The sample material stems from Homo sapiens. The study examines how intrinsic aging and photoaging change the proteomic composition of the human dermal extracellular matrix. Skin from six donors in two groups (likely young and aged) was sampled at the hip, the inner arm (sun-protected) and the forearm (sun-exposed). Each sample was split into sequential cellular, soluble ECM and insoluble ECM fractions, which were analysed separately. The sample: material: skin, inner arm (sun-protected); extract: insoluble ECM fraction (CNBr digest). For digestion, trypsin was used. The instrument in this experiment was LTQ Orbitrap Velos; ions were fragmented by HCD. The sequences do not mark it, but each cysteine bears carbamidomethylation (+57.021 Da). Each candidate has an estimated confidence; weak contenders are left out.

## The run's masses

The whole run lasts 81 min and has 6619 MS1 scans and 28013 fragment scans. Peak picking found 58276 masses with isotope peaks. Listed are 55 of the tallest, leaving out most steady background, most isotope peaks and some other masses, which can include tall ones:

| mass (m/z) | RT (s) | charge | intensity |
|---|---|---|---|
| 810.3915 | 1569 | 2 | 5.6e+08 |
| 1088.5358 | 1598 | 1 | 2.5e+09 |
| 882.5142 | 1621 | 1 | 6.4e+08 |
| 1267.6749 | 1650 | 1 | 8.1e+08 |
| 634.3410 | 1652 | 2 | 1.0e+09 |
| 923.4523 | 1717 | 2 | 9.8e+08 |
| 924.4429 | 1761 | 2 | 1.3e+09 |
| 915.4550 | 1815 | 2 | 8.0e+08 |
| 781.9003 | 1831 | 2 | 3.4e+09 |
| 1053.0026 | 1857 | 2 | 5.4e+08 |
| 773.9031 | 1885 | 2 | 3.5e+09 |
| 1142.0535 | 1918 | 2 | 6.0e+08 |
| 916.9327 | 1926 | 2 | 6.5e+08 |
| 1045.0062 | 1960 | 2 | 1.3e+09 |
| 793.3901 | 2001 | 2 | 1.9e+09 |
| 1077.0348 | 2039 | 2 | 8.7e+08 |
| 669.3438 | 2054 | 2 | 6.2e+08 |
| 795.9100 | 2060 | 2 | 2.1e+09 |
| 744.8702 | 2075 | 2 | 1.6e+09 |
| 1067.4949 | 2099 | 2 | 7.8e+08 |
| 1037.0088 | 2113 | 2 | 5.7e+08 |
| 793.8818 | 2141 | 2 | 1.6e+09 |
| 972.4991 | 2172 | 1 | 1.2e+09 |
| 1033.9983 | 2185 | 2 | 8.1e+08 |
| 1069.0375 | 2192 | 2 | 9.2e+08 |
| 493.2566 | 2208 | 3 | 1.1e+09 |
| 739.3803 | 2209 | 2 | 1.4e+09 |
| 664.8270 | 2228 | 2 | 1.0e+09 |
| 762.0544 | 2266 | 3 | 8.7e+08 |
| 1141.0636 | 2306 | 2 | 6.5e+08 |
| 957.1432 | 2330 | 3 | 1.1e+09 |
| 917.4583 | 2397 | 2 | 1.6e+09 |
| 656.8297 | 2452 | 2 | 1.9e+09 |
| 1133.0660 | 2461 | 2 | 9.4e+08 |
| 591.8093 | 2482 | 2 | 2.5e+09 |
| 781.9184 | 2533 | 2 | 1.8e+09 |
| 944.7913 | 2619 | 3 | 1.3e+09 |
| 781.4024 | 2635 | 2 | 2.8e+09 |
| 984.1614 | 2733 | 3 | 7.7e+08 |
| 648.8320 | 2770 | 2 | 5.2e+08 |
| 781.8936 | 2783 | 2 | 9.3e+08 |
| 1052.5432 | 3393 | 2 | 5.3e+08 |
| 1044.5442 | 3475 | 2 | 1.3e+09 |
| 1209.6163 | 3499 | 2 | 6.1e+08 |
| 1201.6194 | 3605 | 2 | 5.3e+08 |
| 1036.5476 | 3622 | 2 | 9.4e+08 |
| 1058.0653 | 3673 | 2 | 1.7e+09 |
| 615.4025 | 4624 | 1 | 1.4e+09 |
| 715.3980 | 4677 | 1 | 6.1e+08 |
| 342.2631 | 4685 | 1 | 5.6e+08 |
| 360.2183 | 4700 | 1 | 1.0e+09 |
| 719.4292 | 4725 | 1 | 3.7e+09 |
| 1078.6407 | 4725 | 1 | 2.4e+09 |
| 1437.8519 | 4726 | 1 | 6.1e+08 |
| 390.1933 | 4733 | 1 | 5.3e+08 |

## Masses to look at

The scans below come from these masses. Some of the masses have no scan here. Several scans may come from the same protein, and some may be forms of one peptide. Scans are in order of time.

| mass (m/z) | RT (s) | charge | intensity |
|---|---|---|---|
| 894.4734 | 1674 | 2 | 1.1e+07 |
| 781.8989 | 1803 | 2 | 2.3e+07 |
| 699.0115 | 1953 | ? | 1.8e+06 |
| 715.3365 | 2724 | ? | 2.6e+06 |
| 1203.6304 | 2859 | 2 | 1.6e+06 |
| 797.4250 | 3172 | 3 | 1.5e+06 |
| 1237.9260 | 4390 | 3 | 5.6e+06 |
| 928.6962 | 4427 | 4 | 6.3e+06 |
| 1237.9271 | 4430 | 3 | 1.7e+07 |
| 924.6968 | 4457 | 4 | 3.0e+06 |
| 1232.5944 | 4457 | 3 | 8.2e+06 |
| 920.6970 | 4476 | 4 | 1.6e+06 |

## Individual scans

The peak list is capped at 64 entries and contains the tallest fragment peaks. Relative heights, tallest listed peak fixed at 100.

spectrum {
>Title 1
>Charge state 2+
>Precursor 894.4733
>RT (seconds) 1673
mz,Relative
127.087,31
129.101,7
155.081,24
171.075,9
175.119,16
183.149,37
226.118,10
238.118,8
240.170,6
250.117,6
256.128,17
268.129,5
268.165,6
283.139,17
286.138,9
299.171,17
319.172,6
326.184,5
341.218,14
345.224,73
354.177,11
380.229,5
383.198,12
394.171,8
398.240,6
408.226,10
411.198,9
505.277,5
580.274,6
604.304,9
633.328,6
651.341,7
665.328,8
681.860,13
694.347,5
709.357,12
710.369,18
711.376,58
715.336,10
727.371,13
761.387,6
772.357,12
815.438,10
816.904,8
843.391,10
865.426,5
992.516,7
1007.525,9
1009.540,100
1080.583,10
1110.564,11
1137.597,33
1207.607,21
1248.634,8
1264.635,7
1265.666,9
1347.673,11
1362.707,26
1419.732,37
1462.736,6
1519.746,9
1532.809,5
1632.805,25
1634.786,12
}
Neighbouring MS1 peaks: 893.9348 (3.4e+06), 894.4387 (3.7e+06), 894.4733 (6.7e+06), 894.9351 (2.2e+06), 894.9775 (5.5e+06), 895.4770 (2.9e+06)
Match: TGPIGPQGAP(ox)GKPGPDGLR [tentative]; TGPIGPQGAPGKP(ox)GPDGLR [doubtful]
Positional isomers that this scan does not fully resolve.
Protein: Collagen alpha-1(V) chain (COL5A1, P20908), if the peptide is right
Interpreted peaks (first sequence):
1009.540: y10
345.224: y3
711.376: y7
1419.732: y15
1137.597: y12
127.087: internal GP-CO
1362.707: y14
155.081: internal GP
710.369: y15++
256.128: b3
283.139: internal GPQ
299.171: internal P(ox)GK
175.119: y1
681.860: y14++
354.177: internal PQGA
815.438: y17++
408.226: b5-H2O
226.118: internal PQ
1080.583: y11
1265.666: y13
286.138: internal DGL
171.075: internal P(ox)G
1248.634: y13-NH3
238.118: b3-H2O
651.341: b7
992.516: y10-NH3
268.165: internal GPI
761.387: b9-H2O
633.328: y13++
505.277: y10++
694.347: y7-NH3
1532.809: y16
380.229: internal KPGP

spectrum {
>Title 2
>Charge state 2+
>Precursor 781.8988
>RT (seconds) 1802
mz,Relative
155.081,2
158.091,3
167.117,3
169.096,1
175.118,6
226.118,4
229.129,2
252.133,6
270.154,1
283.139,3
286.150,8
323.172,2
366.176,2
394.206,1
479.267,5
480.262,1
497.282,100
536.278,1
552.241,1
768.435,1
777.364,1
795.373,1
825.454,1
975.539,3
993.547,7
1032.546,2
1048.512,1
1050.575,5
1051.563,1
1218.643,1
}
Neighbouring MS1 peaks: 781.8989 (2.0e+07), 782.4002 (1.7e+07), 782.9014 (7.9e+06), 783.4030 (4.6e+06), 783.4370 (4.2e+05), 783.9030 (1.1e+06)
Match: GETGPAGPAGPVGP(ox)VGAR [doubtful]; GETGPAGPAGP(ox)VGPVGAR [doubtful]
Positional isomers that this scan does not fully resolve.
Protein: Collagen alpha-1(I) chain (COL1A1, P02452), if the peptide is right
Interpreted peaks (first sequence):
497.282: y11++
286.150: y3-NH3
993.547: y11
175.118: y1
1050.575: y12
226.118: internal GPA
158.091: y1-NH3
283.139: internal GPAG
155.081: internal GP
229.129: y2-NH3
323.172: internal PAGP
552.241: b7-H2O
394.206: internal PAGPA
169.096: internal PA
825.454: y9
1218.643: y14
768.435: y8
795.373: b10
777.364: b10-H2O
1048.512: b13

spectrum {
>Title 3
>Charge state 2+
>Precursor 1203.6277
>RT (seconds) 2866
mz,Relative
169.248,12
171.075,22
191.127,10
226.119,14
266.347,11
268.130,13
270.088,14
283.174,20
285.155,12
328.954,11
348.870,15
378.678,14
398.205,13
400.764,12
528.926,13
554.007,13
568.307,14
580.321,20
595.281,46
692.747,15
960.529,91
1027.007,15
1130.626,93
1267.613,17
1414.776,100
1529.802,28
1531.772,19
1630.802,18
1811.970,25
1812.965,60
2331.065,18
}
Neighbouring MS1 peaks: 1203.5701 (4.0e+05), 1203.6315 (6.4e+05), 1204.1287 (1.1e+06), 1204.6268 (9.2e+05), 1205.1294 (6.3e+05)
Match: GPPGSAGAPGKDGLNGLP(ox)GPIGPPGPR [doubtful]
Protein: Collagen alpha-1(I) chain (COL1A1, P02452), if the peptide is right
Interpreted peaks:
1414.776: y15
1130.626: y12
960.529: y10
595.281: b8
1529.802: y16
1811.970: y19
171.075: internal P(ox)G
283.174: internal PGK
580.321: y6
226.119: internal GAP
568.307: internal PGKDGL
398.205: internal PGKD
268.130: internal P(ox)GP
285.155: internal GLN

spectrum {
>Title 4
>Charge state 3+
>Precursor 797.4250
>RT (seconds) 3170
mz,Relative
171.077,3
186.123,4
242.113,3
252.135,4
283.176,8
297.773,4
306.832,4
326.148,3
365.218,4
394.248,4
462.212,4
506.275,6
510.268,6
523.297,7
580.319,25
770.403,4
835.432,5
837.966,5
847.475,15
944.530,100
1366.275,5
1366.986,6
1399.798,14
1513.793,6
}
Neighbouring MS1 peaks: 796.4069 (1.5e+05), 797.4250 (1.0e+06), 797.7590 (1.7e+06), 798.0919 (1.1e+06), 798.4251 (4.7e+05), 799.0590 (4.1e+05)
Match: GPPGSAGAPGKDGLNGLPGPIGPPGPR [tentative]
Protein: Collagen alpha-1(I) chain (COL1A1, P02452), if the peptide is right
Interpreted peaks:
944.530: y10
580.319: y6
847.475: y9
283.176: internal PGK
523.297: y5
506.275: y5-NH3
365.218: internal LPGP
252.135: b3
186.123: internal GK
242.113: internal PGS

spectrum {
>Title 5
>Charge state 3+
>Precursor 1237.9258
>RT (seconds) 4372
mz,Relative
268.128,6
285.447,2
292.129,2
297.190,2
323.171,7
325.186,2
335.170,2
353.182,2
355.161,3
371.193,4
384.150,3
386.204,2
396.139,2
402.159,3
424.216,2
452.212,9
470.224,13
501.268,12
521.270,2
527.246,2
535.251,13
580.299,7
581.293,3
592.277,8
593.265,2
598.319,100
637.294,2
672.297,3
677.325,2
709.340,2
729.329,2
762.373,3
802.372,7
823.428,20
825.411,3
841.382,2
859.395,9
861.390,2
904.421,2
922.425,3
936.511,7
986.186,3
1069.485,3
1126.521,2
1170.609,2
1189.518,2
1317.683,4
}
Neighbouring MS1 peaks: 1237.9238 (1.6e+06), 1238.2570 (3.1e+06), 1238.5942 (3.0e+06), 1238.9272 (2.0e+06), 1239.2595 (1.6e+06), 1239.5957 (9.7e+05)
Match: TGDAGPVGPP(ox)GP(ox)P(ox)GP(ox)PGPPGPPSAGFDFSFLPQPPQEK [doubtful]
Protein: Collagen alpha-1(I) chain (COL1A1, P02452), if the peptide is right
Interpreted peaks:
598.319: y5
823.428: y7
535.251: internal P(ox)GP(ox)PGP
501.268: y4
452.212: internal PPQE
580.299: y5-H2O
936.511: y8
323.171: internal PQP
268.128: internal GPP(ox)
1317.683: y11
581.293: y5-NH3
402.159: b5
384.150: b5-H2O
355.161: internal PQE
922.425: b11
1170.609: y10
677.325: internal PQPPQE
353.182: internal PPSA
386.204: y3-H2O
904.421: b11-H2O
709.340: y6-NH3
637.294: b8-H2O
521.270: internal PVGPP(ox)G
325.186: internal AGPV

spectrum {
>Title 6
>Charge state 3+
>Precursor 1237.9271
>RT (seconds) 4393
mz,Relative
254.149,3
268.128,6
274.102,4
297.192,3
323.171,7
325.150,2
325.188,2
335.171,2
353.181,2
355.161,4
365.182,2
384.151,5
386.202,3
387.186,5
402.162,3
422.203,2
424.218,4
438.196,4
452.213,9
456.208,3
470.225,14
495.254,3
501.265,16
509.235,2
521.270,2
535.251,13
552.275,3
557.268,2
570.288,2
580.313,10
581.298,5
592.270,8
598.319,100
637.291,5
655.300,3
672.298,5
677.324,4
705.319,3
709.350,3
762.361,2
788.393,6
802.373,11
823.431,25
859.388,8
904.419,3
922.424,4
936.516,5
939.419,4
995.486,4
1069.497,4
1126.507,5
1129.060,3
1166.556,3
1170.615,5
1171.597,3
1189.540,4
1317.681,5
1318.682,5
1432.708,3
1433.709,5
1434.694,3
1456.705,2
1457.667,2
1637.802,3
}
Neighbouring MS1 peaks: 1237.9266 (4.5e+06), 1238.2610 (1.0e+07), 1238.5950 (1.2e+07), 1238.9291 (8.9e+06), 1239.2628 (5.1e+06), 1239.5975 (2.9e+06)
Match: TGDAGPVGPP(ox)GPP(ox)GPPGP(ox)P(ox)GPPSAGFDFSFLPQPPQEK [doubtful]; TGDAGPVGPP(ox)GPP(ox)GPP(ox)GP(ox)PGPPSAGFDFSFLPQPPQEK [doubtful]; TGDAGPVGPP(ox)GPP(ox)GP(ox)PGPP(ox)GPPSAGFDFSFLPQPPQEK [doubtful]; TGDAGPVGPP(ox)GPP(ox)GP(ox)P(ox)GPPGPPSAGFDFSFLPQPPQEK [doubtful]
Positional isomers that this scan does not fully resolve.
Protein: Collagen alpha-1(I) chain (COL1A1, P02452), if the peptide is right
Interpreted peaks (first sequence):
598.319: y5
823.431: y7
501.265: y4
535.251: internal PP(ox)GPP(ox)G
580.313: y5-H2O
452.213: internal PPQE
323.171: internal PQP
268.128: internal GPP(ox)
1318.682: y11 13C
936.516: y8
637.291: b8-H2O
581.298: y5-NH3
387.186: y3-NH3
1433.709: y12 13C
1317.681: y11
384.151: b5-H2O
1170.615: y10
438.196: internal P(ox)GPP(ox)G
274.102: b3
1189.540: b14
355.161: internal PQE
677.324: internal PQPPQE
922.424: b11
709.350: y6-NH3
1432.708: y12
655.300: b8
402.162: b5
254.149: internal GPV
904.419: b11-H2O
386.202: y3-H2O
521.270: internal PVGPP(ox)G
557.268: internal PPSAGF
365.182: internal PP(ox)GP
325.150: internal GPP(ox)G
325.188: internal AGPV
353.181: internal PPSA
422.203: internal P(ox)GPPG

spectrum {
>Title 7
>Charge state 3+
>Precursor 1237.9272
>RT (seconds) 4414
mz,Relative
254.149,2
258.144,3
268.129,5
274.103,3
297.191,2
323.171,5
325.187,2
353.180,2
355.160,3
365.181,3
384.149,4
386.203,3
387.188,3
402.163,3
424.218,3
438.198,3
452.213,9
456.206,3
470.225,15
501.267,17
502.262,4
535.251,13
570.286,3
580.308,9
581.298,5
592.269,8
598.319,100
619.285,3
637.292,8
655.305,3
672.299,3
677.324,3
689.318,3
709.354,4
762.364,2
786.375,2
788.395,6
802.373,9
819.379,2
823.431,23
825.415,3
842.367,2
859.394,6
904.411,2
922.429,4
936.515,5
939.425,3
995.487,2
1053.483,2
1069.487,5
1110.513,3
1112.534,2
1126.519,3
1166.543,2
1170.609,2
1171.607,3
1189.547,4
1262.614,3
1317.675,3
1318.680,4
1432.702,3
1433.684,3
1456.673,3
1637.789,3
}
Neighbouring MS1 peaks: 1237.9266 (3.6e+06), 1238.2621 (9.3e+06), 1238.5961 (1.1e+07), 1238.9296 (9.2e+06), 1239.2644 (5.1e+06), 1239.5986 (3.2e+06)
Match: TGDAGPVGPP(ox)GP(ox)PGP(ox)PGPP(ox)GPPSAGFDFSFLPQPPQEK [doubtful]; TGDAGPVGPP(ox)GPP(ox)GP(ox)PGPPGP(ox)PSAGFDFSFLPQPPQEK [doubtful]; TGDAGPVGPP(ox)GP(ox)PGPP(ox)GPPGP(ox)PSAGFDFSFLPQPPQEK [doubtful]
Positional isomers that this scan does not fully resolve.
Protein: Collagen alpha-1(I) chain (COL1A1, P02452), if the peptide is right
Interpreted peaks (first sequence):
598.319: y5
823.431: y7
501.267: y4
535.251: internal PP(ox)GP(ox)PG
580.308: y5-H2O
452.213: internal PPQE
637.292: b8-H2O
936.515: y8
268.129: internal GPP(ox)
323.171: internal PQP
581.298: y5-NH3
384.149: b5-H2O
922.429: b11
1189.547: b14
1318.680: y11 13C
709.354: y6-NH3
355.160: internal PQE
387.188: y3-NH3
1456.673: b17
655.305: b8
258.144: y2-H2O
677.324: internal PQPPQE
1317.675: y11
274.103: b3
386.203: y3-H2O
1432.702: y12
438.198: internal P(ox)GP(ox)PG
1171.607: y10 13C
402.163: b5
365.181: internal PGP(ox)P
254.149: internal GPV
353.180: internal PPSA
904.411: b11-H2O
1170.609: y10
325.187: internal AGPV

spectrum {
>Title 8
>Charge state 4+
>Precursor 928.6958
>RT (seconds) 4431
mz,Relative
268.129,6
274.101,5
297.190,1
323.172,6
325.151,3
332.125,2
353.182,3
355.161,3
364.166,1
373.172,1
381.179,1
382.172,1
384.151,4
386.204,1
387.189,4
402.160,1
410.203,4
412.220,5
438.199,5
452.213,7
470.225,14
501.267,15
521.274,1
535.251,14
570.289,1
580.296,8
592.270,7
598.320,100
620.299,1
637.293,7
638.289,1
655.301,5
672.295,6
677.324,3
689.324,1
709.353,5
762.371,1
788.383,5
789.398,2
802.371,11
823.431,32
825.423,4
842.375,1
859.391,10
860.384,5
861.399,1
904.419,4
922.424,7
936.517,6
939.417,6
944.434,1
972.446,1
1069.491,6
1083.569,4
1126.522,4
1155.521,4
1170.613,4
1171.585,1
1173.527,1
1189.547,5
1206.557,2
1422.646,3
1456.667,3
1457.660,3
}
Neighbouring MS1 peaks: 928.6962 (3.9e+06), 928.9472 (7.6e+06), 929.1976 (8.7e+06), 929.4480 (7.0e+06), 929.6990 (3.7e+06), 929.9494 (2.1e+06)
Match: TGDAGPVGPP(ox)GPP(ox)GPP(ox)GP(ox)PGPPSAGFDFSFLPQPPQEK [doubtful]; TGDAGPVGPP(ox)GPP(ox)GP(ox)PGPP(ox)GPPSAGFDFSFLPQPPQEK [doubtful]
Positional isomers that this scan does not fully resolve.
Protein: Collagen alpha-1(I) chain (COL1A1, P02452), if the peptide is right
Interpreted peaks (first sequence):
598.320: y5
823.431: y7
501.267: y4
535.251: internal PP(ox)GPP(ox)G
452.213: internal PPQE
922.424: b11
637.293: b8-H2O
268.129: internal GPP(ox)
323.172: internal PQP
936.517: y8
1189.547: b14
438.199: internal P(ox)GPP(ox)G
274.101: b3
709.353: y6-NH3
655.301: b8
412.220: y7++
1083.569: y9
387.189: y3-NH3
384.151: b5-H2O
1170.613: y10
410.203: internal PPSAG
904.419: b11-H2O
677.324: internal PQPPQE
325.151: internal GPP(ox)G
1457.660: b17 13C
1456.667: b17
355.161: internal PQE
353.182: internal PPSA
402.160: b5
386.204: y3-H2O
381.179: internal P(ox)GPP(ox)
521.274: internal PVGPP(ox)G

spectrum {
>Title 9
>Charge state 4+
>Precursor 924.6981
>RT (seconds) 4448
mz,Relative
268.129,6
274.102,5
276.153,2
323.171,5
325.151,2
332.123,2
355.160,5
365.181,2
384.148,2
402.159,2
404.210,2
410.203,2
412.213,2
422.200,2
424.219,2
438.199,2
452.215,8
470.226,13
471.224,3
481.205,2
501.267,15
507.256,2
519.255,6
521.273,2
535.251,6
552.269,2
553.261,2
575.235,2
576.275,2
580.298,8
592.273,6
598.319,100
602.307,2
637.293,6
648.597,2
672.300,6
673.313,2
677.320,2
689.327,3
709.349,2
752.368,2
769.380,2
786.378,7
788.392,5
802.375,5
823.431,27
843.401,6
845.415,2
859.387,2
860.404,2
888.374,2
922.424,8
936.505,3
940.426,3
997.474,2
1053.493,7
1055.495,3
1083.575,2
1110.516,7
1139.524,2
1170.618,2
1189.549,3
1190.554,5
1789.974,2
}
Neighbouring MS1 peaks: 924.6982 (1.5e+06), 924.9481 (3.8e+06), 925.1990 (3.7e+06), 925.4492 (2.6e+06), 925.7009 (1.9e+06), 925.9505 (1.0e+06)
Match: TGDAGPVGPP(ox)GPP(ox)GPPGPP(ox)GPPSAGFDFSFLPQPPQEK [doubtful]
Protein: Collagen alpha-1(I) chain (COL1A1, P02452), if the peptide is right
Interpreted peaks:
598.319: y5
823.431: y7
501.267: y4
922.424: b11
452.215: internal PPQE
580.298: y5-H2O
637.293: b8-H2O
535.251: internal PP(ox)GPP(ox)G
268.129: internal GPP(ox)
519.255: internal PP(ox)GPPG
323.171: internal PQP
355.160: internal PQE
274.102: b3
936.505: y8
1189.549: b14
384.148: b5-H2O
1170.618: y10
677.320: internal PQPPQE
402.159: b5
410.203: internal PPSAG
365.181: internal PP(ox)GP
709.349: y6-NH3
1083.575: y9
325.151: internal GPP(ox)G
481.205: b6-H2O
412.213: y7++
845.415: y15-H2O++
438.199: internal P(ox)GPP(ox)G
422.200: internal P(ox)GPPG
752.368: b9
521.273: internal PVGPP(ox)G
404.210: y3
276.153: y2

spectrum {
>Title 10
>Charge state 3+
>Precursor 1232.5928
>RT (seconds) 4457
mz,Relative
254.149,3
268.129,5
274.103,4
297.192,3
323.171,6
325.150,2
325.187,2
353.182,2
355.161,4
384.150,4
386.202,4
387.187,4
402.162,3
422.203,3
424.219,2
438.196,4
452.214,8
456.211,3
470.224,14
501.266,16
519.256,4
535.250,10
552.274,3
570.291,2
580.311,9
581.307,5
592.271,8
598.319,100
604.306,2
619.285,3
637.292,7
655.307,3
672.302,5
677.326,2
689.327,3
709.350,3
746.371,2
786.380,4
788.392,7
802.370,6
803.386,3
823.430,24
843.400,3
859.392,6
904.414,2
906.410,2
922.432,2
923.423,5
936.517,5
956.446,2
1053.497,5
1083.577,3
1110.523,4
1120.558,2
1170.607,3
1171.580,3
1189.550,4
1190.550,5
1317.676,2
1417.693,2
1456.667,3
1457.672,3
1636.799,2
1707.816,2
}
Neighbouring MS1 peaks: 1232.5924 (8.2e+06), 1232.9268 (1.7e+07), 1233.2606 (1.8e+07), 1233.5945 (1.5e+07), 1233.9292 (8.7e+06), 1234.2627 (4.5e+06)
Match: TGDAGPVGPP(ox)GPP(ox)GPP(ox)GPPGPPSAGFDFSFLPQPPQEK [doubtful]
Protein: Collagen alpha-1(I) chain (COL1A1, P02452), if the peptide is right
Interpreted peaks:
598.319: y5
823.430: y7
501.266: y4
535.250: internal PP(ox)GPP(ox)G
580.311: y5-H2O
452.214: internal PPQE
637.292: b8-H2O
323.171: internal PQP
936.517: y8
1190.550: b14 13C
268.129: internal GPP(ox)
387.187: y3-NH3
384.150: b5-H2O
355.161: internal PQE
386.202: y3-H2O
519.256: internal PP(ox)GPPG
274.103: b3
438.196: internal P(ox)GPP(ox)G
1189.550: b14
1170.607: y10
1457.672: b17 13C
1456.667: b17
709.350: y6-NH3
402.162: b5
422.203: internal P(ox)GPPG
655.307: b8
254.149: internal GPV
1083.577: y9
325.150: internal GPP(ox)G
904.414: b11-H2O
1636.799: y14
1707.816: b20
922.432: b11
353.182: internal PPSA
1317.676: y11
325.187: internal AGPV
677.326: internal PQPPQE
1120.558: y21++

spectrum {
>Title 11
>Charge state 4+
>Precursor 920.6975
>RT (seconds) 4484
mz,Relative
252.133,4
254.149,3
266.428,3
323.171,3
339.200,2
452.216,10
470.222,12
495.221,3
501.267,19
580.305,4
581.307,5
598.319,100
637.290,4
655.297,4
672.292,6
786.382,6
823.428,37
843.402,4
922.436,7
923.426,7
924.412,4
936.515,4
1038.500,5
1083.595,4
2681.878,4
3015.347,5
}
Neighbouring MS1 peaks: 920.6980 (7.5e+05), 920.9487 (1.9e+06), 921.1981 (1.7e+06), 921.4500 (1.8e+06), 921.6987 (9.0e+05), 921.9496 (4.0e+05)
Match: TGDAGPVGPP(ox)GPP(ox)GPPGPPGPPSAGFDFSFLPQPPQEK [doubtful]; TGDAGPVGPP(ox)GPPGPP(ox)GPPGPPSAGFDFSFLPQPPQEK [doubtful]; TGDAGPVGPP(ox)GPPGPPGPP(ox)GPPSAGFDFSFLPQPPQEK [doubtful]
Positional isomers that this scan does not fully resolve.
Protein: Collagen alpha-1(I) chain (COL1A1, P02452), if the peptide is right
Interpreted peaks (first sequence):
598.319: y5
823.428: y7
501.267: y4
452.216: internal PPQE
922.436: b11
252.133: internal GPP
655.297: b8
637.290: b8-H2O
1083.595: y9
936.515: y8
580.305: y5-H2O
323.171: internal PQP
254.149: internal GPV
339.200: internal LPQ

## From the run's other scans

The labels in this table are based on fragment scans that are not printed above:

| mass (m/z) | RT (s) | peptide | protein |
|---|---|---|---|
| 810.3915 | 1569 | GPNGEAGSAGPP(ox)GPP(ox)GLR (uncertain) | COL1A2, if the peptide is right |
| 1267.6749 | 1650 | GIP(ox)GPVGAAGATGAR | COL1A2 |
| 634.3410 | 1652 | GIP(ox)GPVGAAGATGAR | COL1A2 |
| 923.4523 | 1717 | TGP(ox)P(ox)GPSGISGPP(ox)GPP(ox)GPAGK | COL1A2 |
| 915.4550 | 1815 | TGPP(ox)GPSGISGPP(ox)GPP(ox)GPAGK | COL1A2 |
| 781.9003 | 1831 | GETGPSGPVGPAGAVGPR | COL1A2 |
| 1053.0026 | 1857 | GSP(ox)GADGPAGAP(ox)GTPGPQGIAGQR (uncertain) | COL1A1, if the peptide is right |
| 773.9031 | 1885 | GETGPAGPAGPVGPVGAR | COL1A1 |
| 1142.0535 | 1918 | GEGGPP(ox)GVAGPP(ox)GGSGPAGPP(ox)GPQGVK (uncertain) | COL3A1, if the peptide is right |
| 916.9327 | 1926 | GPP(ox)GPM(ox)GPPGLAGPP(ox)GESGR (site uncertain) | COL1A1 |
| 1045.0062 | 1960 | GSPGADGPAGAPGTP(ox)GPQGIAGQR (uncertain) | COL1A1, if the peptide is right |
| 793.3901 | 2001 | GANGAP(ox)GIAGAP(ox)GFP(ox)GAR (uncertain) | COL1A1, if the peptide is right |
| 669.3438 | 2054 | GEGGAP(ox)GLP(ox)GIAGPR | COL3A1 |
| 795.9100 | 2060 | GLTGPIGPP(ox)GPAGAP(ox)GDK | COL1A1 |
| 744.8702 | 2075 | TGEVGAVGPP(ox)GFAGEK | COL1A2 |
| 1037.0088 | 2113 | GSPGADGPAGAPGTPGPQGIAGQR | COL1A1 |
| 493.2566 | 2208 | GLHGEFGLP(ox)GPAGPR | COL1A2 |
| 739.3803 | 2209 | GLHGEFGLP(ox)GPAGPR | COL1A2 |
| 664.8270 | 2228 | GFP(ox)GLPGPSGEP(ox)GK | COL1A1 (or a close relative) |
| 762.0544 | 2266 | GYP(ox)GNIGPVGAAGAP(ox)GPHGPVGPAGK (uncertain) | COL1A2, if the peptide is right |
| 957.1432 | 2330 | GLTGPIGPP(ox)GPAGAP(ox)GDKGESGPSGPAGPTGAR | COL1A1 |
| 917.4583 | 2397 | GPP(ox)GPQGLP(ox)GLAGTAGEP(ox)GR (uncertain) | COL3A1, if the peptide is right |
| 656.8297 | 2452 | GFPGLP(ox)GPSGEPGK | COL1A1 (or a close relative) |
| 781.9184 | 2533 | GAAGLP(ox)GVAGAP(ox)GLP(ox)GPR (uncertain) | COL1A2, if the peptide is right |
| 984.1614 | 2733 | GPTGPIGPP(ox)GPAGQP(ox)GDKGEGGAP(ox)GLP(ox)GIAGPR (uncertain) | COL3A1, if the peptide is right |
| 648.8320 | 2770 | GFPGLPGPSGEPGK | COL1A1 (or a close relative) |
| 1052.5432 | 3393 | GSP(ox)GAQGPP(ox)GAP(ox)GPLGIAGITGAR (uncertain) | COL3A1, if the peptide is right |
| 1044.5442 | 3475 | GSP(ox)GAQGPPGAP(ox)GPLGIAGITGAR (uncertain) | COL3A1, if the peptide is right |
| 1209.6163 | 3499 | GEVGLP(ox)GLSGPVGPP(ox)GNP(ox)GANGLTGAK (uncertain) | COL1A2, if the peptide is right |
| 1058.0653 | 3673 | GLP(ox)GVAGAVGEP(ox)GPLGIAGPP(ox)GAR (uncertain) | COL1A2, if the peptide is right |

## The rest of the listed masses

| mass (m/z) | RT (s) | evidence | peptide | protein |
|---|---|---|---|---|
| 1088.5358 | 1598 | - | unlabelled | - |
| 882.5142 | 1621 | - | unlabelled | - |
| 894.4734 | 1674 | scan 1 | TGPIGPQGAP(ox)GKPGPDGLR (uncertain) | COL5A1, if the peptide is right |
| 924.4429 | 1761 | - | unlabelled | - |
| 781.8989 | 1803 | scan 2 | GETGPAGPAGPVGP(ox)VGAR (only a guess) | COL1A1, if the peptide is right |
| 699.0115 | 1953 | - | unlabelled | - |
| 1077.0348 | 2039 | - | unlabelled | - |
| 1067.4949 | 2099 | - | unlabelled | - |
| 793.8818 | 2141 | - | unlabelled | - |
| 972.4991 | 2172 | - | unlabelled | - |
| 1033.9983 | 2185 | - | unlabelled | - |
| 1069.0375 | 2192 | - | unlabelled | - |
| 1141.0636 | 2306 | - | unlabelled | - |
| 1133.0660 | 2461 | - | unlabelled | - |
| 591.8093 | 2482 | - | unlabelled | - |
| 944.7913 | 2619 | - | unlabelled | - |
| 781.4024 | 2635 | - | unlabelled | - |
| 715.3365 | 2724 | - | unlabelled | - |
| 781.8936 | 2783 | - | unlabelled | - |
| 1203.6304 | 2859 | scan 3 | GPPGSAGAPGKDGLNGLP(ox)GPIGPPGPR (only a guess) | COL1A1, if the peptide is right |
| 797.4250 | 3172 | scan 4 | GPPGSAGAPGKDGLNGLPGPIGPPGPR (uncertain) | COL1A1, if the peptide is right |
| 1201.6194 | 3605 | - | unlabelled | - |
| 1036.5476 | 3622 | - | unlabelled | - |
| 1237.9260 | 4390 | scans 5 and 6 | TGDAGPVGPP(ox)GP(ox)P(ox)GP(ox)PGPPGPPSAGFDFSFLPQPPQEK (only a guess) | COL1A1, if the peptide is right |
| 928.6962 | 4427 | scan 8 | TGDAGPVGPP(ox)GPP(ox)GPP(ox)GP(ox)PGPPSAGFDFSFLPQPPQEK (only a guess) | COL1A1, if the peptide is right |
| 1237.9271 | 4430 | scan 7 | TGDAGPVGPP(ox)GP(ox)PGP(ox)PGPP(ox)GPPSAGFDFSFLPQPPQEK (only a guess) | COL1A1, if the peptide is right |
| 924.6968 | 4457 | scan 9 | TGDAGPVGPP(ox)GPP(ox)GPPGPP(ox)GPPSAGFDFSFLPQPPQEK (only a guess) | COL1A1, if the peptide is right |
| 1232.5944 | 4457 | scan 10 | TGDAGPVGPP(ox)GPP(ox)GPP(ox)GPPGPPSAGFDFSFLPQPPQEK (only a guess) | COL1A1, if the peptide is right |
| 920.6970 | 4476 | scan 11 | TGDAGPVGPP(ox)GPP(ox)GPPGPPGPPSAGFDFSFLPQPPQEK (only a guess) | COL1A1, if the peptide is right |
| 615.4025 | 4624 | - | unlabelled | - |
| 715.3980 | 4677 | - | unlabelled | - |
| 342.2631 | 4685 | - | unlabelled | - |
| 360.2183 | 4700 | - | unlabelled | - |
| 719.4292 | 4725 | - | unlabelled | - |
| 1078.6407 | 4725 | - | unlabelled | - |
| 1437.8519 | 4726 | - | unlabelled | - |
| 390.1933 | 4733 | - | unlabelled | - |